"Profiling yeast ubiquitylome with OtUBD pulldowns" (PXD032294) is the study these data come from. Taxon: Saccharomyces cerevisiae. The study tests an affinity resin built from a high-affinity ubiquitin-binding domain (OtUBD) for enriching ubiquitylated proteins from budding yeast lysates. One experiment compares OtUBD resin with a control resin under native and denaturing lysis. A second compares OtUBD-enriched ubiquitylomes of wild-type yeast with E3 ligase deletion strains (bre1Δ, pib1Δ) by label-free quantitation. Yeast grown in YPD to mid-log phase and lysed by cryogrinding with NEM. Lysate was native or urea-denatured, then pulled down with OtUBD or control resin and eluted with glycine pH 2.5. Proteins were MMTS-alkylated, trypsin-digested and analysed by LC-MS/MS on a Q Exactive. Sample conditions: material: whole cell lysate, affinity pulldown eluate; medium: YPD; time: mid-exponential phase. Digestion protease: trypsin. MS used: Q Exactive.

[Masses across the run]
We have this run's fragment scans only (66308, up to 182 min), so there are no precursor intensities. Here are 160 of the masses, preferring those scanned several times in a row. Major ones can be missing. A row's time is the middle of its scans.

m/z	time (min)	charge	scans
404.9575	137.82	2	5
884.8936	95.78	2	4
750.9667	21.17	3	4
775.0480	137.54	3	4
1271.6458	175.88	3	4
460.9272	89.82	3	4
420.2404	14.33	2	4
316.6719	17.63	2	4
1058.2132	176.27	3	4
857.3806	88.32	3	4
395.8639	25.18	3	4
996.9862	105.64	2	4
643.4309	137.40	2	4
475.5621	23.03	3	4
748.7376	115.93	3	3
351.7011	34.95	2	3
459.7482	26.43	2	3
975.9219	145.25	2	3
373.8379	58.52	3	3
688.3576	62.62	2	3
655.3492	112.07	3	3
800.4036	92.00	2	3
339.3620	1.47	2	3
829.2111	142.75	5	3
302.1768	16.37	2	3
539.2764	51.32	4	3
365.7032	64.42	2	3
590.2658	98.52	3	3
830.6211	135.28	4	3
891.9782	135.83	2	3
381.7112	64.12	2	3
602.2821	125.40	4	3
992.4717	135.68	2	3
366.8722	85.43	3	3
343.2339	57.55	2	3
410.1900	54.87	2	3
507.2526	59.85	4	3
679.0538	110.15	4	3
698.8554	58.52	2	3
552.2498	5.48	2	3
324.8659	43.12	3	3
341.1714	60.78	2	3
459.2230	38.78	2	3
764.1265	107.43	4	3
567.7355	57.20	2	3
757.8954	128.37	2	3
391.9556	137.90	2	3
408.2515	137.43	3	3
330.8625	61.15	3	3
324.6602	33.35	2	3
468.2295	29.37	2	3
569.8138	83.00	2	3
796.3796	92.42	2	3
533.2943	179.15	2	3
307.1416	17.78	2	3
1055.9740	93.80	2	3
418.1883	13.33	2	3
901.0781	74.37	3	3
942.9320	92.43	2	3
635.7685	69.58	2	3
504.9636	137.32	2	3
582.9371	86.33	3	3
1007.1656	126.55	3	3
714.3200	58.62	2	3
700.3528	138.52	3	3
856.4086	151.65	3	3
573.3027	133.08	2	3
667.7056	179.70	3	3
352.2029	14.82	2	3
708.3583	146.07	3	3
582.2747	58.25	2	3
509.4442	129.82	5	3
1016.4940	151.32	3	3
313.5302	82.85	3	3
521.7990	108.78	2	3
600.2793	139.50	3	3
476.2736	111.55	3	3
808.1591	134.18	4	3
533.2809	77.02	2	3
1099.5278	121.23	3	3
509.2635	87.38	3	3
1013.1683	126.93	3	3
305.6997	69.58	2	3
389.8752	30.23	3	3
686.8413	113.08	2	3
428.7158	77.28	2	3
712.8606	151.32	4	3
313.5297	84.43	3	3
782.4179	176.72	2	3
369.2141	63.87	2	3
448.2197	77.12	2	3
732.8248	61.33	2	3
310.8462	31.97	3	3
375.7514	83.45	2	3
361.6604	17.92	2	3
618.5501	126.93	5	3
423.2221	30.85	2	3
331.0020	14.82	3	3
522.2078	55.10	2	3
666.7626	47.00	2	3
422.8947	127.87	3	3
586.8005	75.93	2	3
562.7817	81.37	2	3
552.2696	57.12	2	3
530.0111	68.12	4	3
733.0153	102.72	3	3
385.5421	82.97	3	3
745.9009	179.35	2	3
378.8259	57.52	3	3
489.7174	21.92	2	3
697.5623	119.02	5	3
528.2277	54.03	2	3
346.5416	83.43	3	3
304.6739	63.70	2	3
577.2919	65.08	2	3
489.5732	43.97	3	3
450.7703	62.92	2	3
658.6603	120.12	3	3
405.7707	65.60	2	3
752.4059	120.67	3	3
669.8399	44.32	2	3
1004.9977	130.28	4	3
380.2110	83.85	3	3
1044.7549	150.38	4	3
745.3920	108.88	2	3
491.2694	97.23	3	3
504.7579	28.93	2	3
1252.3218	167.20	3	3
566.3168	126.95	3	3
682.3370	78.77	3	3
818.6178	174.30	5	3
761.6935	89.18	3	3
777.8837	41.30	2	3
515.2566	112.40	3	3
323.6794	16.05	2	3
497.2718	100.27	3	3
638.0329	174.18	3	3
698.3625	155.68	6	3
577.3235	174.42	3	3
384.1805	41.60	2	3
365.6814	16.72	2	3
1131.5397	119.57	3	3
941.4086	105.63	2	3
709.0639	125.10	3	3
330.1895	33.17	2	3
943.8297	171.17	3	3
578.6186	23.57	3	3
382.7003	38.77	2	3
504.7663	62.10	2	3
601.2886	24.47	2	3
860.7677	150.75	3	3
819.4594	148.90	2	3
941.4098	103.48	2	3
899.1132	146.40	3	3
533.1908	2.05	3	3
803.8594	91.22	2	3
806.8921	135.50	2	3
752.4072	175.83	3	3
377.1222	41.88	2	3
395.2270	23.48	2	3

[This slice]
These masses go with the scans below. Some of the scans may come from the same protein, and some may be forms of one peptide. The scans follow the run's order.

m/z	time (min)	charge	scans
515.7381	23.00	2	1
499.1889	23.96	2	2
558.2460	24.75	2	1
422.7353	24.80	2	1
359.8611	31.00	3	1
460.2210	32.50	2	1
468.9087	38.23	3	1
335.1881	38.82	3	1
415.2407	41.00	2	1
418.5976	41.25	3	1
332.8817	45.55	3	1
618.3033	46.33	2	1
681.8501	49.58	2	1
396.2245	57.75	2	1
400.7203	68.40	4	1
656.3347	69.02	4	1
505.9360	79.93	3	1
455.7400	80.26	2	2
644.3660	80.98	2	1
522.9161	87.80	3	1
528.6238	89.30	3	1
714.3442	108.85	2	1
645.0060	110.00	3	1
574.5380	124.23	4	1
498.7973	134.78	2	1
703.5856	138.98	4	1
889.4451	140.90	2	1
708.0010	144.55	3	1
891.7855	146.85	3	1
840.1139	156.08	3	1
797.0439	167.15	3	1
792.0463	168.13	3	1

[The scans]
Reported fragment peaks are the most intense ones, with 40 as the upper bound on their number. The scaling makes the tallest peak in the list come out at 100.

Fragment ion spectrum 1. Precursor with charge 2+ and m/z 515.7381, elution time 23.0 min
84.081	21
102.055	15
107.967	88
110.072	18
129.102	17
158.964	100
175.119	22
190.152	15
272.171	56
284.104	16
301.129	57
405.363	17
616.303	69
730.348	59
Plausible peptides:
1. YHNPETNR: 90%
Source protein: Glycerol-3-phosphate O-acyltransferase 1 (SCT1, P32784)
Ion assignments:
y1 +R	175.119
y5	616.303
y6 +N	730.348
b2 +YH	301.129
imm E	102.055
imm H	110.072

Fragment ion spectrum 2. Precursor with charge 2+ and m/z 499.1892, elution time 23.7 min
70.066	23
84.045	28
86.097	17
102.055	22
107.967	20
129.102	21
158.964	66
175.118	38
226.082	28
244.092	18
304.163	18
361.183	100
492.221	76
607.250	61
Plausible peptides:
1. ENM(ox)DMGER: 99%
Source protein: ATP-dependent rRNA helicase RRP3 (RRP3, P38712)
Ion assignments:
y1 +R	175.118
y2 +E	304.163
y3 +G	361.183
y4 +M	492.221
y5 +D	607.250
b2 +EN	244.092
b2-18	226.082
a1	102.055
imm E-18	84.045

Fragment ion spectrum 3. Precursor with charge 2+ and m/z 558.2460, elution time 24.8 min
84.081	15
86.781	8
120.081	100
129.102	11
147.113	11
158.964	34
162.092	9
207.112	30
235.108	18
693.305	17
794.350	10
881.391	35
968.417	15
Plausible peptides:
1. FSSTSEDSQK: 99%
Source protein: UPF0592 protein YDL073W (YDL073W, Q07454)
Ion assignments:
y1 +K	147.113
y6	693.305
y7 +T	794.350
y8 +S	881.391
y9 +S	968.417
b2 +FS	235.108
y1-18	129.102
a2	207.112
imm K-17	84.081
imm F	120.081

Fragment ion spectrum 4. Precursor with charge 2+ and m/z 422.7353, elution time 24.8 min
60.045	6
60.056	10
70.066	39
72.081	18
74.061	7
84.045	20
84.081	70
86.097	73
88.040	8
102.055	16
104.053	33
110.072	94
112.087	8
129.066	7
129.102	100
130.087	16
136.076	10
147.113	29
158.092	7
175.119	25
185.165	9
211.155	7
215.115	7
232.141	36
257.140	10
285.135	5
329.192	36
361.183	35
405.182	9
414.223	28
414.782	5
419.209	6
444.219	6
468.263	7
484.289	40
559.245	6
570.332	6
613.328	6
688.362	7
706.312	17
Plausible peptides:
1. RVIDEGR: 95%
Source protein: tRNA:m(4)X modification enzyme TRM13 (TRM13, Q12383)
Ion assignments:
y1 +R	175.119
y2 +G	232.141
y3 +E	361.183
y6 +VID	688.362
b4	484.289
b5 +E	613.328
y1-17	158.092
y2-17	215.115
precursor-17(2+)	414.223
imm V	72.081
imm E-18	84.045
imm L/I	86.097
imm D	88.040
imm E	102.055
imm R-17	112.087

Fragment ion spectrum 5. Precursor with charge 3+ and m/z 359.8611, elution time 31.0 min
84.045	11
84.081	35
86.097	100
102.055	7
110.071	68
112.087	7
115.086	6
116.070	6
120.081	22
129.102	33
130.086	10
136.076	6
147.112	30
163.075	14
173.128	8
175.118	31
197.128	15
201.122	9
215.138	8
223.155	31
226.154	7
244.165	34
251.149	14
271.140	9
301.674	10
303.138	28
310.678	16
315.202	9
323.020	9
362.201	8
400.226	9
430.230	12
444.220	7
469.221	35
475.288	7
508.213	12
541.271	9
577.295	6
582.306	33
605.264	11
Plausible peptides:
1. RKDTFDAPK: 99%
Source protein: mRNA-binding protein PUF2 (PUF2, Q12221)
Ion assignments:
y1 +K	147.112
y2 +P	244.165
y3 +A	315.202
y4 +D	430.230
y5 +F	577.295
b3 +RKD	400.226
y1-18	129.102
y1-17	130.086
y2-18	226.154
imm K-17	84.081
imm R-17	112.087
imm F	120.081

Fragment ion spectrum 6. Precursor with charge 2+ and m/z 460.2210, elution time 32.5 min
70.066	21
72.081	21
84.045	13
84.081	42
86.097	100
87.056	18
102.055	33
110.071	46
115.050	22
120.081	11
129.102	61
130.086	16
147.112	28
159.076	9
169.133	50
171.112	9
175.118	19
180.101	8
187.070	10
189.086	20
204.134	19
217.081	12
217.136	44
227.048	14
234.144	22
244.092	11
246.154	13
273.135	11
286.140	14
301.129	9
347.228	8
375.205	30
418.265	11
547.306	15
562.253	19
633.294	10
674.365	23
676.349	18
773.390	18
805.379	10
Plausible peptides:
1. GGEEEALSK: 99%
Source protein: mRNA-binding protein PUF2 (PUF2, Q12221)
Ion assignments:
y1 +K	147.112
y2 +S	234.144
y3 +L	347.228
y4 +A	418.265
y5 +E	547.306
y6 +E	676.349
b2 +GG	115.050
b3 +E	244.092
y1-18	129.102
y1-17	130.086
a2	87.056
imm E-18	84.045
imm K-17	84.081
imm L/I	86.097
imm E	102.055

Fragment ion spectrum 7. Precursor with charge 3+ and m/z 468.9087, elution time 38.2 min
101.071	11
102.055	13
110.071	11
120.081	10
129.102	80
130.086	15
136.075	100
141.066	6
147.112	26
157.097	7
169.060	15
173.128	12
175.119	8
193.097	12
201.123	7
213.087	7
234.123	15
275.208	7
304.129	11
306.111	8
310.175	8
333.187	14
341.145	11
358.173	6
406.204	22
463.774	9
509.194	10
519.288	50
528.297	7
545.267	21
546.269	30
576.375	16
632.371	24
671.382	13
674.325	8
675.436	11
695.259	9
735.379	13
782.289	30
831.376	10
Plausible peptides:
1. EGYENHVSTLKK: 99%
Source protein: Anthranilate synthase component 1 (TRP2, P00899)
Ion assignments:
y1 +K	147.112
y2 +K	275.208
y5 +STL	576.375
y6 +V	675.436
y8(2+) +NH	463.774
y9(2+) +E	528.297
y1-18	129.102
y1-17	130.086
y9-18(2+)	519.288
b2-18	169.060
a1	102.055
imm H	110.071
imm Y	136.075

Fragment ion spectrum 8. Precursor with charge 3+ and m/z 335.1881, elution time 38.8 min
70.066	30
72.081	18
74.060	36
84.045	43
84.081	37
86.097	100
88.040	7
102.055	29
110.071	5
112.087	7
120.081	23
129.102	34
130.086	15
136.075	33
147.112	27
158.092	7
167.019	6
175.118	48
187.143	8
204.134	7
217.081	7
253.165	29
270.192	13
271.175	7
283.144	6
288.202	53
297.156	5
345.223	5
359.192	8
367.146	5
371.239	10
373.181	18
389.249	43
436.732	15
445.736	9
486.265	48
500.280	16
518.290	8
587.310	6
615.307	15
Plausible peptides:
1. LRTDETLR: 99%
Source protein: UPF0495 protein YPR010C-A (YPR010C-A, A5Z2X5)
Ion assignments:
y1 +R	175.118
y2 +L	288.202
y3 +T	389.249
y4 +E	518.290
y7(2+) +RTD	445.736
b2 +LR	270.192
b3 +T	371.239
b4 +D	486.265
b5 +E	615.307
y1-17	158.092
y2-17	271.175
y4-18	500.280
y7-18(2+)	436.732
b2-17	253.165
a5	587.310
int TD	217.081
int RTD	373.181
imm T	74.060
imm E-18	84.045
imm L/I	86.097
imm D	88.040
imm E	102.055
imm R-17	112.087

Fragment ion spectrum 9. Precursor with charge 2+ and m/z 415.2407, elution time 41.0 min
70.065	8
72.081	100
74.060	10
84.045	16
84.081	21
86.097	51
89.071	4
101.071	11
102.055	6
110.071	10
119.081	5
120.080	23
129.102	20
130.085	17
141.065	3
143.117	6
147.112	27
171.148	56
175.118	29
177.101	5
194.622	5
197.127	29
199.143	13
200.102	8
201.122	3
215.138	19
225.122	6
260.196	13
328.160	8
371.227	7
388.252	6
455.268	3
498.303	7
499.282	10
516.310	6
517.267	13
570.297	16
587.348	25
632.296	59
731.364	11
Plausible peptides:
1. ELAQQIK: 95%
Source protein: ATP-dependent rRNA helicase RRP3 (RRP3, P38712)
Ion assignments:
y1 +K	147.112
y2 +I	260.196
y3 +Q	388.252
y4 +Q	516.310
y5 +A	587.348
y1-18	129.102
y1-17	130.085
y3-17	371.227
y4-18	498.303
y4-17	499.282
b2-18	225.122
a1	102.055
a2	215.138
int AQQ	328.160
imm E-18	84.045
imm K-17	84.081
imm L/I	86.097
imm Q	101.071

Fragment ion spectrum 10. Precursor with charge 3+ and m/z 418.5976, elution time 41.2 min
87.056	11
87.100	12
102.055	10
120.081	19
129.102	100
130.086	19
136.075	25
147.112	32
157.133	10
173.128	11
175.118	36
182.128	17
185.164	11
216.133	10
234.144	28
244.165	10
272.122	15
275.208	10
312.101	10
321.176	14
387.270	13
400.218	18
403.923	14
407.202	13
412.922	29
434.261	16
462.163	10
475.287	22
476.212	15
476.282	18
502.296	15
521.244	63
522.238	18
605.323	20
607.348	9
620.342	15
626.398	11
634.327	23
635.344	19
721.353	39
Plausible peptides:
1. TRRPLKDVLR: 90%
Source protein: Anthranilate synthase component 1 (TRP2, P00899)
Ion assignments:
y1 +R	175.118
y3 +VL	387.270
y4 +D	502.296
b7(2+)	434.261
b8-17(2+)	475.287
precursor-17(3+)	412.922

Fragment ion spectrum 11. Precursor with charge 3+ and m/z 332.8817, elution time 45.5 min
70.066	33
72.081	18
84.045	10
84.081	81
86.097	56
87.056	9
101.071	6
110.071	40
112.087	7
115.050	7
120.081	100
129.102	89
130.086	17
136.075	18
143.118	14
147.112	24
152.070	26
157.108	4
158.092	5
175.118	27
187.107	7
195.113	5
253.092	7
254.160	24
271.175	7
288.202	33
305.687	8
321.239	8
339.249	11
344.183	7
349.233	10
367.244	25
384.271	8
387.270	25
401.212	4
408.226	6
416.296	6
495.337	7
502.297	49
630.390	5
Against scan 10, the neutral mass is about 257.15 Da lighter. Shared peaks include that scan's y1, y3 and y4. Shifted by that mass, divided by the ion's charge: scan 10's b7(2+) to 305.687 (b5(2+) here).
Plausible peptides:
1. RPLKDVLR: 99%
Source protein: Anthranilate synthase component 1 (TRP2, P00899)
Ion assignments:
y1 +R	175.118
y2 +L	288.202
y3 +V	387.270
y4 +D	502.297
y5 +K	630.390
b2 +RP	254.160
b3 +L	367.244
b4 +K	495.337
b5(2+) +D	305.687
y1-18	157.108
y1-17	158.092
y2-17	271.175
b3-18	349.233
a3	339.249
imm P	70.066
imm V	72.081
imm K-17	84.081
imm L/I	86.097
imm R-17	112.087

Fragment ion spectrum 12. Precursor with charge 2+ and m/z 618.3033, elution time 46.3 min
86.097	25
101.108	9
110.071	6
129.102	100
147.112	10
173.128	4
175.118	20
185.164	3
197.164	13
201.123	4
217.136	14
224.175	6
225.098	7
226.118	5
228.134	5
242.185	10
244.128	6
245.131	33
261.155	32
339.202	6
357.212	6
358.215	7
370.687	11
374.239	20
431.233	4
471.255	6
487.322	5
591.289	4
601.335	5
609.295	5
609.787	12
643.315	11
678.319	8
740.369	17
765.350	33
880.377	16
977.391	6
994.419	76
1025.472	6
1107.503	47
Plausible peptides:
1. KLNDSSTWER: 99%
Source protein: Coatomer subunit alpha (COP1, P53622)
Ion assignments:
y1 +R	175.118
y4 +TWE	591.289
y5 +S	678.319
y6 +S	765.350
y7 +D	880.377
y8 +N	994.419
y9 +L	1107.503
b2 +KL	242.185
b4 +ND	471.255
y8-17	977.391
b2-18	224.175
b3-17	339.202
a1	101.108
precursor-18(2+)	609.295
precursor-17(2+)	609.787
int LN	228.134
imm L/I	86.097

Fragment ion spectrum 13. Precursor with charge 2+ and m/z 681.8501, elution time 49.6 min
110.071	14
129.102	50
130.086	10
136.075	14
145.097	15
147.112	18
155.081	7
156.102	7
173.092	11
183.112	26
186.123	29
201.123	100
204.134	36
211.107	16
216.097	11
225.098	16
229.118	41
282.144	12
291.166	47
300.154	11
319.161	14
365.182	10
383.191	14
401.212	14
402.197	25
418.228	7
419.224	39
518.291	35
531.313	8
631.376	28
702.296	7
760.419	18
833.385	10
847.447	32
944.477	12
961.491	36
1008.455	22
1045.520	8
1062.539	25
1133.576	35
Plausible peptides: no confident match

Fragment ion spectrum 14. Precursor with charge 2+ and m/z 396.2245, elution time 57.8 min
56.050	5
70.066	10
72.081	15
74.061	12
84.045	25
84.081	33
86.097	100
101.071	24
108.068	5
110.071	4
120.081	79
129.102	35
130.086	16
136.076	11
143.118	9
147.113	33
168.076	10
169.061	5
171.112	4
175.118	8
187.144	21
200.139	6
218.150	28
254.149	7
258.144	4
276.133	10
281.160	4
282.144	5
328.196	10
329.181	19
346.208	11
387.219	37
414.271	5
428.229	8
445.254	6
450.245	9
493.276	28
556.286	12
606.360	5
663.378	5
Plausible peptides:
1. QGLFQAK: 99%
Source protein: Translocation protein SEC62 (SEC62, P21825)
Ion assignments:
y1 +K	147.113
y2 +A	218.150
y3 +Q	346.208
y4 +F	493.276
y5 +L	606.360
y6 +G	663.378
y1-18	129.102
y1-17	130.086
y2-18	200.139
y3-18	328.196
y3-17	329.181
b2-18	168.076
b2-17	169.061
b3-18	281.160
b3-17	282.144
b4-18	428.229
b5-18	556.286
a1	101.071
precursor-18(2+)	387.219
int GL-28	143.118
int GL	171.112
int FQ	276.133
imm Q-17	84.045
imm K-17	84.081
imm L/I	86.097
imm F	120.081

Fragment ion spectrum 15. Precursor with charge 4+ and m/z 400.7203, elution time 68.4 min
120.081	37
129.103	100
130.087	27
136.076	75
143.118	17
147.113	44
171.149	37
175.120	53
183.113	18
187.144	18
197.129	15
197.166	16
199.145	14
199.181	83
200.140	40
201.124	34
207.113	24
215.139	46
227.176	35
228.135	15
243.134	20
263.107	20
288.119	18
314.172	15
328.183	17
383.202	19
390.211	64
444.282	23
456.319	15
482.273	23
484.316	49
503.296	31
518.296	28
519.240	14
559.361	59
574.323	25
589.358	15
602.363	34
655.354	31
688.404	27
Plausible peptides:
1. KLELINSM(ox)HETIR: 90%
Source protein: Coatomer subunit alpha (COP1, P53622)
Ion assignments:
y1 +R	175.120
y4 +ETI	518.296
y5 +H	655.354
y5(2+)	328.183
b4	484.316
a4	456.319

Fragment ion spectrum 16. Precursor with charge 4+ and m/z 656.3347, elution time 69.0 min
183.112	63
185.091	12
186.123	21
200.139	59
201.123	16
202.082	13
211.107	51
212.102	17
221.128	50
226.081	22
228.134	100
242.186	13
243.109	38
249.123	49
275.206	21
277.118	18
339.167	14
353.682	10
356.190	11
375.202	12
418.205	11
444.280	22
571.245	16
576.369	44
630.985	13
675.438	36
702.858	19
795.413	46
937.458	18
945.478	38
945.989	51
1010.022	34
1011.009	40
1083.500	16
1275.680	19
Compared with scan 7, this peptide measures about 1217.61 Da heavier. The peaks in common include scan 7's y2, y5 and y6.
Plausible peptides:
1. LNQTFESNVGKEGYENHVSTLKK: 90%
Source protein: Anthranilate synthase component 1 (TRP2, P00899)
Ion assignments:
y2 +KK	275.206
y5 +STL	576.369
y6 +V	675.438
y11	1275.680
y12(2+) +E	702.858
y14(2+) +GK	795.413
y17(2+) +SNV	945.478
y18(2+) +E	1010.022
b2 +LN	228.134
b3 +Q	356.190
b2-17	211.107
b3-17	339.167
a2	200.139
int GK	186.123
int SN	202.082
int TF-28	221.128
int LK	242.186
int NQ	243.109
int TF	249.123
int FE	277.118

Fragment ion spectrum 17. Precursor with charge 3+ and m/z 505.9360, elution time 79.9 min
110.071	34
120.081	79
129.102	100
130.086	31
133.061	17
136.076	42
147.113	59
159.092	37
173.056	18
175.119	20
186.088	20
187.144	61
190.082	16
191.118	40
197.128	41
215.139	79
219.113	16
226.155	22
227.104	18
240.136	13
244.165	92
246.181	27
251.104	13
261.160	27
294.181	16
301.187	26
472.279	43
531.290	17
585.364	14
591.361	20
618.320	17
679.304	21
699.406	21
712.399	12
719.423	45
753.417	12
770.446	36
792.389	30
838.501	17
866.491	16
Plausible peptides:
1. TIEKVDQWVGDPK via the M+1 peak: 70%
2. none of these: 30%
Source protein: Choline kinase (CKI1, P20485), if the peptide is right
Ion assignments:
y1 +K	147.113
y2 +P	244.165
b2 +TI	215.139
b4 +EK	472.279
y1-18	129.102
y1-17	130.086
y2-18	226.155
b2-18	197.128
a2	187.144
imm W	159.092

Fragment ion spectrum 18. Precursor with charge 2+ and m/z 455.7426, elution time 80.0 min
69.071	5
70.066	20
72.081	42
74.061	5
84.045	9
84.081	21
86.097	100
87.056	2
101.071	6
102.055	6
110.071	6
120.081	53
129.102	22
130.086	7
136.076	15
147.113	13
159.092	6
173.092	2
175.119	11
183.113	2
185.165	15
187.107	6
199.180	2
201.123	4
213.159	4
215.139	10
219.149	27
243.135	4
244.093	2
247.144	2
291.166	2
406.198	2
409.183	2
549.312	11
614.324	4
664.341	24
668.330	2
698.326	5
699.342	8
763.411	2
Plausible peptides:
1. FVDQFVR: 95%
Source protein: F-box protein YDR131C (YDR131C, Q03899)
Ion assignments:
y1 +R	175.119
y4 +QFV	549.312
y5 +D	664.341
y6 +V	763.411
b2 +FV	247.144
a2	219.149
imm V	72.081
imm Q-17	84.045
imm Q	101.071
imm F	120.081

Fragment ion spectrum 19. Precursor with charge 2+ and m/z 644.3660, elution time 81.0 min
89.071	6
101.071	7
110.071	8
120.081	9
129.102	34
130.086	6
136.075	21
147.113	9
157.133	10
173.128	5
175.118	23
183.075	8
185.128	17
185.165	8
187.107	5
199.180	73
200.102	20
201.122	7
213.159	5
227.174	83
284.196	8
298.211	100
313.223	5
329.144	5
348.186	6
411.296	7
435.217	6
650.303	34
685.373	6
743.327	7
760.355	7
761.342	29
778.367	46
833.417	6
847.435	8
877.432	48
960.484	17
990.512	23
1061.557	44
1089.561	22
Plausible peptides:
1. LLALVQTNSNSK: 99%
Source protein: DNA repair protein RAD5 (RAD5, P32849)
Ion assignments:
y1 +K	147.113
y3 +NS	348.186
y4 +S	435.217
y6 +TN	650.303
y7 +Q	778.367
y8 +V	877.432
y9 +L	990.512
y10 +A	1061.557
b2 +LL	227.174
b3 +A	298.211
b4 +L	411.296
y1-18	129.102
y1-17	130.086
y7-18	760.355
y7-17	761.342
a2	199.180
int LA-28	157.133
int LA	185.128
int LV-28	185.165
int LV	213.159
int ALV	284.196
imm Q	101.071

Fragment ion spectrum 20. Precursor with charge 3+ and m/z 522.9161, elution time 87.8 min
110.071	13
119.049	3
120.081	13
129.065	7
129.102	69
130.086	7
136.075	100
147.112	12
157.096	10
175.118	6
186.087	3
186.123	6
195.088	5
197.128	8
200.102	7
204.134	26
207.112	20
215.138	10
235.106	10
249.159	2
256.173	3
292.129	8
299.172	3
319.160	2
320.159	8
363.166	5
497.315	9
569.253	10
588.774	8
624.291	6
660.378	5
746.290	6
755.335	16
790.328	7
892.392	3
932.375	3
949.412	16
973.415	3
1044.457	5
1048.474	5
Plausible peptides:
1. GVYAGAVGHWSYDGK: 99%
Source protein: Anthranilate synthase component 1 (TRP2, P00899)
Ion assignments:
y1 +K	147.112
y2 +G	204.134
y3 +D	319.160
y5 +SY	569.253
y6 +W	755.335
y7 +H	892.392
y8 +G	949.412
y9 +V	1048.474
y11(2+) +GA	588.774
y12(2+) +A	624.291
b2 +GV	157.096
b3 +Y	320.159
y1-17	130.086
y2-18	186.123
a2	129.102
int AG	129.065
int GH	195.088
int AGA	200.102
int YA-28	207.112
int YA	235.106
int YAG	292.129
int AGAV	299.172
int YAGA	363.166
imm H	110.071
imm Y	136.075

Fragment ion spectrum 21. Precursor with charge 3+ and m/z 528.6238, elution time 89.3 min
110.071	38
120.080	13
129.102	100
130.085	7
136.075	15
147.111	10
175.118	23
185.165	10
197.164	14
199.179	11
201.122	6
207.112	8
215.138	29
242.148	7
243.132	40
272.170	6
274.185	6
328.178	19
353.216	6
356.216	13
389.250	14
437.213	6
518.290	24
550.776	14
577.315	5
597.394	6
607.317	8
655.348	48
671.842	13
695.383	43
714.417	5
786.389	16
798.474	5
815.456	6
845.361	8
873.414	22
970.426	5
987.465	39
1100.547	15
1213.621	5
Relative to scan 15, the neutral mass is about 16.00 Da lighter. The peaks in common include that scan's y1, y4, y5 and y5(2+).
Plausible peptides:
1. KLELINSMHETIR: 99%
Source protein: Coatomer subunit alpha (COP1, P53622)
Ion assignments:
y1 +R	175.118
y3 +TI	389.250
y4 +E	518.290
y5 +H	655.348
y5(2+)	328.178
y6 +M	786.389
y7 +S	873.414
y7(2+)	437.213
y8 +N	987.465
y9 +I	1100.547
y9(2+)	550.776
y10 +L	1213.621
y10(2+)	607.317
y11(2+) +E	671.842
b5	597.394
b7 +NS	798.474
y8-17	970.426
b3-18	353.216
int TI	215.138
int LE	243.132
int LEL	356.216
imm H	110.071

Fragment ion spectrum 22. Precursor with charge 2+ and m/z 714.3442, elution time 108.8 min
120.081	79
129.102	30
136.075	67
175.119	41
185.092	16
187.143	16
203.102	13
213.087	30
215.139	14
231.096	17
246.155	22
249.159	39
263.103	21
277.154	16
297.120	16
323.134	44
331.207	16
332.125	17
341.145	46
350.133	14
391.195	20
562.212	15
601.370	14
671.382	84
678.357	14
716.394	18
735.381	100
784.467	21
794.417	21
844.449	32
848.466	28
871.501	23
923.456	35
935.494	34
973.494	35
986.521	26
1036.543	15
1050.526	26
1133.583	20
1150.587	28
Plausible peptides:
1. ETFDSLGSLM(ox)GVR: 99%
Source protein: ATP-dependent rRNA helicase RRP3 (RRP3, P38712)
Ion assignments:
y1 +R	175.119
y3 +GV	331.207
y6 +SLM(ox)	678.357
y7 +G	735.381
y8 +L	848.466
y9 +S	935.494
y10 +D	1050.526
b2 +ET	231.096
y7-64	671.382
y8-64	784.467
y9-64	871.501
y10-64	986.521
b2-18	213.087
b5-18	562.212
a2	203.102
int FDS-18	332.125
int FDS	350.133
imm F	120.081

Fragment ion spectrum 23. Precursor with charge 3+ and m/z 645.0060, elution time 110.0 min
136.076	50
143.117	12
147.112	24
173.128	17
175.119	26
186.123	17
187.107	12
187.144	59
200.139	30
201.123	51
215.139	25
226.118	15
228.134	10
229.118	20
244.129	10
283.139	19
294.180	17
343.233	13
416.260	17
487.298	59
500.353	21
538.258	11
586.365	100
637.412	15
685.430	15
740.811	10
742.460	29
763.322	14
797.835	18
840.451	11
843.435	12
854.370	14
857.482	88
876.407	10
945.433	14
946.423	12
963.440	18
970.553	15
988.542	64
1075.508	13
Plausible peptides:
1. FKENEDLSLN(deam)GVVALQR: 99%
Source protein: Replication factor A protein 3 (RFA3, P26755)
Ion assignments:
y1 +R	175.119
y3 +LQ	416.260
y4 +A	487.298
y5 +V	586.365
y6 +V	685.430
y7 +G	742.460
y8 +N(deam)	857.482
y9 +L	970.553
b6	763.322
b7 +L	876.407
b8 +S	963.440
y8-17	840.451
b8-18	945.433
b8-17	946.423
int LS-28	173.128
int LS	201.123
int DL	229.118

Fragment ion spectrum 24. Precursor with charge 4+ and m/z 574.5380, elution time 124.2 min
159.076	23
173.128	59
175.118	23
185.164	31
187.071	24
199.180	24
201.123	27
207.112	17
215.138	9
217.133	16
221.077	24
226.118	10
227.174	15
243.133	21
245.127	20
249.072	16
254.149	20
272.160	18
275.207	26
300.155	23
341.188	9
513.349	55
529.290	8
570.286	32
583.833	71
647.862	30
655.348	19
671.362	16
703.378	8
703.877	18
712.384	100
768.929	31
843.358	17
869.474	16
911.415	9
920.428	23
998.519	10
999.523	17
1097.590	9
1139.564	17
Plausible peptides:
1. TVAAYSLVLSC(mmts)PHDSDVVDKK via the M+2 peak: 60%
2. none of these: 40%
Source protein: DNA repair protein RAD5 (RAD5, P32849), if the peptide is right
Ion assignments:
y2 +KK	275.207
y10	1139.564
y10(2+)	570.286
b2 +TV	201.123
b3 +A	272.160
b3-18	254.149
a2	173.128

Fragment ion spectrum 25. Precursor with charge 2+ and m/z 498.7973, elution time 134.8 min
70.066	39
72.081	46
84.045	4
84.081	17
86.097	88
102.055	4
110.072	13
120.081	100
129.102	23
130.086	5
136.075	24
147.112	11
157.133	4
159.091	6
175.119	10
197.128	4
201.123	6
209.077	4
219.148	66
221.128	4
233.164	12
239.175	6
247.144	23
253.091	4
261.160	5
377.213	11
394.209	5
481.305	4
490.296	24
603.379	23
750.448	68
Plausible peptides:
1. FVFLLTTR: 99%
Source protein: ISWI chromatin-remodeling complex ATPase ISW1 (ISW1, P38144) (or a close relative)
Ion assignments:
y1 +R	175.119
y3 +TT	377.213
y4 +L	490.296
y5 +L	603.379
y6 +F	750.448
b2 +FV	247.144
b3 +F	394.209
a2	219.148
int FL-28	233.164
int FL	261.160
imm V	72.081
imm L/I	86.097
imm F	120.081

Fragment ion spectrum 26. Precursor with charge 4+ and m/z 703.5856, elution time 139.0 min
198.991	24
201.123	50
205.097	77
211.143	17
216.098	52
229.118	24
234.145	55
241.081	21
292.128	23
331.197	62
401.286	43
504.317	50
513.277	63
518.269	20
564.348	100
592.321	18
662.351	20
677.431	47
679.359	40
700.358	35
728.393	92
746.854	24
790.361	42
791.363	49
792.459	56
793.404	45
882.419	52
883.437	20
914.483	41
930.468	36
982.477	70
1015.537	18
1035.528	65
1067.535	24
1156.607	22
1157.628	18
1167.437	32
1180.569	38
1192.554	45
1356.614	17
Plausible peptides:
1. FGSQEEGLSLALSHYFDHNSGTSISK: 99%
Source protein: DNA repair protein RAD5 (RAD5, P32849)
Ion assignments:
y2 +SK	234.145
y6	592.321
y7 +S	679.359
y8 +N	793.404
y9 +H	930.468
y11 +FD	1192.554
y13(2+) +HY	746.854
y14(2+) +S	790.361
y16(2+) +AL	882.419
y18(2+) +SL	982.477
y20(2+) +GL	1067.535
b2 +FG	205.097
b3 +S	292.128

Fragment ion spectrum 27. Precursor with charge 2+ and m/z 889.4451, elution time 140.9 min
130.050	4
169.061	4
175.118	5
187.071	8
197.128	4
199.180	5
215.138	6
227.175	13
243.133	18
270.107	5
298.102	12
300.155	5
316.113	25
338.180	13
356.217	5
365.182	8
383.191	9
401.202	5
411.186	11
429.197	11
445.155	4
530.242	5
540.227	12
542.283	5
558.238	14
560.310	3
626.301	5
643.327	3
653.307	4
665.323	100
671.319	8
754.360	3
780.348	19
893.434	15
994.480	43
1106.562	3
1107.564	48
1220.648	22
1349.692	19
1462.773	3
Plausible peptides:
1. EGEIEILTIDPTEYR: 99%
Source protein: Coatomer subunit alpha (COP1, P53622)
Ion assignments:
y1 +R	175.118
y2 +Y	338.180
y5 +PTE	665.323
y6 +D	780.348
y7 +I	893.434
y8 +T	994.480
y9 +L	1107.564
y10 +I	1220.648
y11 +E	1349.692
y12 +I	1462.773
b2 +EG	187.071
b3 +E	316.113
b4 +I	429.197
b5 +E	558.238
b6 +I	671.319
b2-18	169.061
b3-18	298.102
b4-18	411.186
b5-18	540.227
b6-18	653.307
a4	401.202
a5	530.242
a6	643.327
int LT-18	197.128
int IL-28	199.180
int LT	215.138
int IL	227.175
int EI	243.133
int GEI	300.155
int IEI	356.217

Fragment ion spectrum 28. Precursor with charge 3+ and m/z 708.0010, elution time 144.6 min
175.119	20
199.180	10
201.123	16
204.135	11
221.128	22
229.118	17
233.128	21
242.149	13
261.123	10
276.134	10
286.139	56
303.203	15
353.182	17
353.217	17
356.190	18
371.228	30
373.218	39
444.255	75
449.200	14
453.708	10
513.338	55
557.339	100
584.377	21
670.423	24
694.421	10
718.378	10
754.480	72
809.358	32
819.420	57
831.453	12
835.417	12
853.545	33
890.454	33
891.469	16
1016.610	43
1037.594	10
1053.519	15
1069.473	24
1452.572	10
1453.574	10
Plausible peptides:
1. LWHDQEPYYAC(mmts)ILAPTR: 99%
Source protein: ATP-dependent rRNA helicase RRP3 (RRP3, P38712)
Ion assignments:
y1 +R	175.119
y3 +PT	373.218
y4 +A	444.255
y5 +L	557.339
y6 +I	670.423
y7 +C(mmts)	819.420
y8 +A	890.454
y9 +Y	1053.519
b6	809.358
b7(2+) +P	453.708
b8 +Y	1069.473
b11 +YAC(mmts)	1452.572
y3-17	356.190
int PY-28	233.128
int PY	261.123
b11 13C	1453.574

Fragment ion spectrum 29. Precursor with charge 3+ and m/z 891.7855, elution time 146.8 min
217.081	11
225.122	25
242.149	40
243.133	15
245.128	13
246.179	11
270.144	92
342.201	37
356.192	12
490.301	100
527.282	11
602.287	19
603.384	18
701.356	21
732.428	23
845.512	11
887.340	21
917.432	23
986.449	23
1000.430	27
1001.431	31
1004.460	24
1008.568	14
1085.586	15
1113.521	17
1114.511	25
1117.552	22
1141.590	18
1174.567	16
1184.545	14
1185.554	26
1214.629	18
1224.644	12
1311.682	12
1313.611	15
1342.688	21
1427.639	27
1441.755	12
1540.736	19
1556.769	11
Plausible peptides:
1. RASATDVTDSLGSTSSEYIEIPFVK: 90%
Source protein: Choline kinase (CKI1, P20485)
Ion assignments:
y2 +VK	246.179
y4 +PF	490.301
y5 +I	603.384
y6 +E	732.428
y7 +I	845.512
y8 +Y	1008.568
y10 +SE	1224.644
y11 +S	1311.682
y14 +GST	1556.769
b6	602.287
b7 +V	701.356
b9 +TD	917.432
b10 +S	1004.460
b11 +L	1117.552
b12 +G	1174.567
b10-18	986.449

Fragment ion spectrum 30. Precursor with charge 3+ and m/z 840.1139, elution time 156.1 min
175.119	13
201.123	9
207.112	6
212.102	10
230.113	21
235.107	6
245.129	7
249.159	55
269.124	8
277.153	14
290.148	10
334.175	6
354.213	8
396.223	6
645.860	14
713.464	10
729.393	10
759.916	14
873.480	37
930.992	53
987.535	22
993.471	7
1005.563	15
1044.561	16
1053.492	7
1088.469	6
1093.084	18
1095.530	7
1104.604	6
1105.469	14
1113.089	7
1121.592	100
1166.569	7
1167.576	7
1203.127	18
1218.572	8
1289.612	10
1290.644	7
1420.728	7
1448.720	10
Plausible peptides:
1. IYGPNIDNIIDREYELQILAR: 99%
Source protein: Choline kinase (CKI1, P20485)
Ion assignments:
y1 +R	175.119
y6	713.464
y8 +YE	1005.563
y10(2+) +RE	645.860
y12(2+) +ID	759.916
y14(2+) +NI	873.480
y15(2+) +D	930.992
y16(2+) +I	987.535
y17(2+) +N	1044.561
y18(2+) +P	1093.084
y19(2+) +G	1121.592
y20(2+) +Y	1203.127
b2 +IY	277.153
b3 +G	334.175
y19-17(2+)	1113.089
a2	249.159
int PN	212.102
int GPN	269.124

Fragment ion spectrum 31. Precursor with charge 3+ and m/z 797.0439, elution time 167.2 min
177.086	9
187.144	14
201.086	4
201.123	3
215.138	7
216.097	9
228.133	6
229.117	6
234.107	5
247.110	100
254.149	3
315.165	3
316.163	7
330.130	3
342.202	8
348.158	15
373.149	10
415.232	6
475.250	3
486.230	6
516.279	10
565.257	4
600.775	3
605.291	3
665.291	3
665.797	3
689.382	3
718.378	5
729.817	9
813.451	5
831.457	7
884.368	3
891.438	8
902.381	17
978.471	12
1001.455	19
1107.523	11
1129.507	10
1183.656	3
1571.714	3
Plausible peptides:
1. M(ox)MANHSTIVQAEELWADIVGSA: 55%
2. MM(ox)ANHSTIVQAEELWADIVGSA: 35%
Source protein: Anthranilate synthase component 1 (TRP2, P00899)
Ion assignments for the leading candidate:
y2 +SA	177.086
y3 +G	234.107
b8	902.381
b9 +V	1001.455
b10 +Q	1129.507
b10(2+)	565.257
b11(2+) +A	600.775
b12(2+) +E	665.291
b13(2+) +E	729.817
b14 +L	1571.714
y3-18	216.097
y4-18	315.165
b8-18	884.368
int AEE	330.130
int WAD	373.149
int LWAD	486.230
b12(2+) 13C	665.797

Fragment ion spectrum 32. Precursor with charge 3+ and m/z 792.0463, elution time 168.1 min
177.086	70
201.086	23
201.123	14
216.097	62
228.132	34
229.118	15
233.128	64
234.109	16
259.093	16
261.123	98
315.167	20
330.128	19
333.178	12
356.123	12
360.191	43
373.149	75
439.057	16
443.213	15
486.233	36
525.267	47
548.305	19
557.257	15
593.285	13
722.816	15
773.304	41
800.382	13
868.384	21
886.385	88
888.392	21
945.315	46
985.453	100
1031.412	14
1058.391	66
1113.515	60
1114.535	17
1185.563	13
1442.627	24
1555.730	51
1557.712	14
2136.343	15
Plausible peptides:
1. MMANHSTIVQAEELWADIVGSA via the M+1 peak: 90%
Source protein: Anthranilate synthase component 1 (TRP2, P00899)
Ion assignments:
y2 +SA	177.086
y3 +G	234.109
y4 +V	333.178
b7	773.304
b8 +I	886.385
b9 +V	985.453
b10 +Q	1113.515
b10(2+)	557.257
b13 +AEE	1442.627
b14 +L	1555.730
y3-18	216.097
y4-18	315.167
y8-18	800.382
b8-18	868.384
int AE	201.086
int DI-28	201.123
int VQ	228.132
int DI	229.118
int EE	259.093
int AEE	330.128
int WAD	373.149
int AEEL	443.213
int LWAD	486.233

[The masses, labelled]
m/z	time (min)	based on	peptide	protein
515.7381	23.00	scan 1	YHNPETNR	SCT1
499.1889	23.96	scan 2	ENM(ox)DMGER	RRP3
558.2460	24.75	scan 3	FSSTSEDSQK	YDL073W
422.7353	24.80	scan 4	RVIDEGR	TRM13
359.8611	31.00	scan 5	RKDTFDAPK	PUF2
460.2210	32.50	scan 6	GGEEEALSK	PUF2
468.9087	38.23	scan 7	EGYENHVSTLKK	TRP2
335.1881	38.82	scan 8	LRTDETLR	YPR010C-A
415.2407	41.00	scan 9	ELAQQIK	RRP3
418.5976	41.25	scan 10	TRRPLKDVLR	TRP2
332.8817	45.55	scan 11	RPLKDVLR	TRP2
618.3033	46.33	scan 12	KLNDSSTWER	COP1
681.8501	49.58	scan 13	unlabelled	-
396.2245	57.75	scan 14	QGLFQAK	SEC62
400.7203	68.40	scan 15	KLELINSM(ox)HETIR	COP1
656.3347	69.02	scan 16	LNQTFESNVGKEGYENHVSTLKK	TRP2
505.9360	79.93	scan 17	TIEKVDQWVGDPK via the M+1 peak (uncertain)	CKI1, if the peptide is right
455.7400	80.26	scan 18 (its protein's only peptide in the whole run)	FVDQFVR	YDR131C (rests on one peptide)
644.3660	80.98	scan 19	LLALVQTNSNSK	RAD5
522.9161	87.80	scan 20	GVYAGAVGHWSYDGK	TRP2
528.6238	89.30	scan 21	KLELINSMHETIR	COP1
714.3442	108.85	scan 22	ETFDSLGSLM(ox)GVR	RRP3
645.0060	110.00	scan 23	FKENEDLSLN(deam)GVVALQR	RFA3
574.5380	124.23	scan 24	TVAAYSLVLSC(mmts)PHDSDVVDKK via the M+2 peak (uncertain)	RAD5, if the peptide is right
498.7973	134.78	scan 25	FVFLLTTR	ISW1 (or a close relative)
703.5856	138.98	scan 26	FGSQEEGLSLALSHYFDHNSGTSISK	RAD5
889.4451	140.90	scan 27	EGEIEILTIDPTEYR	COP1
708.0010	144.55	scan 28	LWHDQEPYYAC(mmts)ILAPTR	RRP3
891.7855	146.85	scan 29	RASATDVTDSLGSTSSEYIEIPFVK	CKI1
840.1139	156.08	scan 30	IYGPNIDNIIDREYELQILAR	CKI1
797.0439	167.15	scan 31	M(ox)MANHSTIVQAEELWADIVGSA (site uncertain)	TRP2
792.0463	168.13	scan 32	MMANHSTIVQAEELWADIVGSA via the M+1 peak	TRP2

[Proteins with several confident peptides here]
- Scans 2, 9, 22 and 28: 4 peptides of ATP-dependent rRNA helicase RRP3 (RRP3, P38712). These scans cover residues 143-179 and 494-501 of its 501 residues.
- Scans 5 and 6: 2 peptides of mRNA-binding protein PUF2 (PUF2, Q12221). These scans cover residues 544-552 and 787-795 of its 1075 residues.
- Scans 7, 10, 11, 16, 20, 31 and 32: 6 peptides of Anthranilate synthase component 1 (TRP2, P00899). These scans cover residues 141-150, 220-242, 429-443 and 486-507 of its 507 residues.
- Scans 12, 15, 21 and 27: 3 peptides of Coatomer subunit alpha (COP1, P53622). These scans cover residues 521-533, 588-602 and 671-680 of its 1201 residues.
- Scans 19 and 26: 2 peptides of DNA repair protein RAD5 (RAD5, P32849). These scans cover residues 101-126 and 969-980 of its 1169 residues. Scan 24 may belong here too.
- Scans 29 and 30: 2 peptides of Choline kinase (CKI1, P20485). These scans cover residues 83-107 and 176-196 of its 582 residues. Scan 17 may belong here too.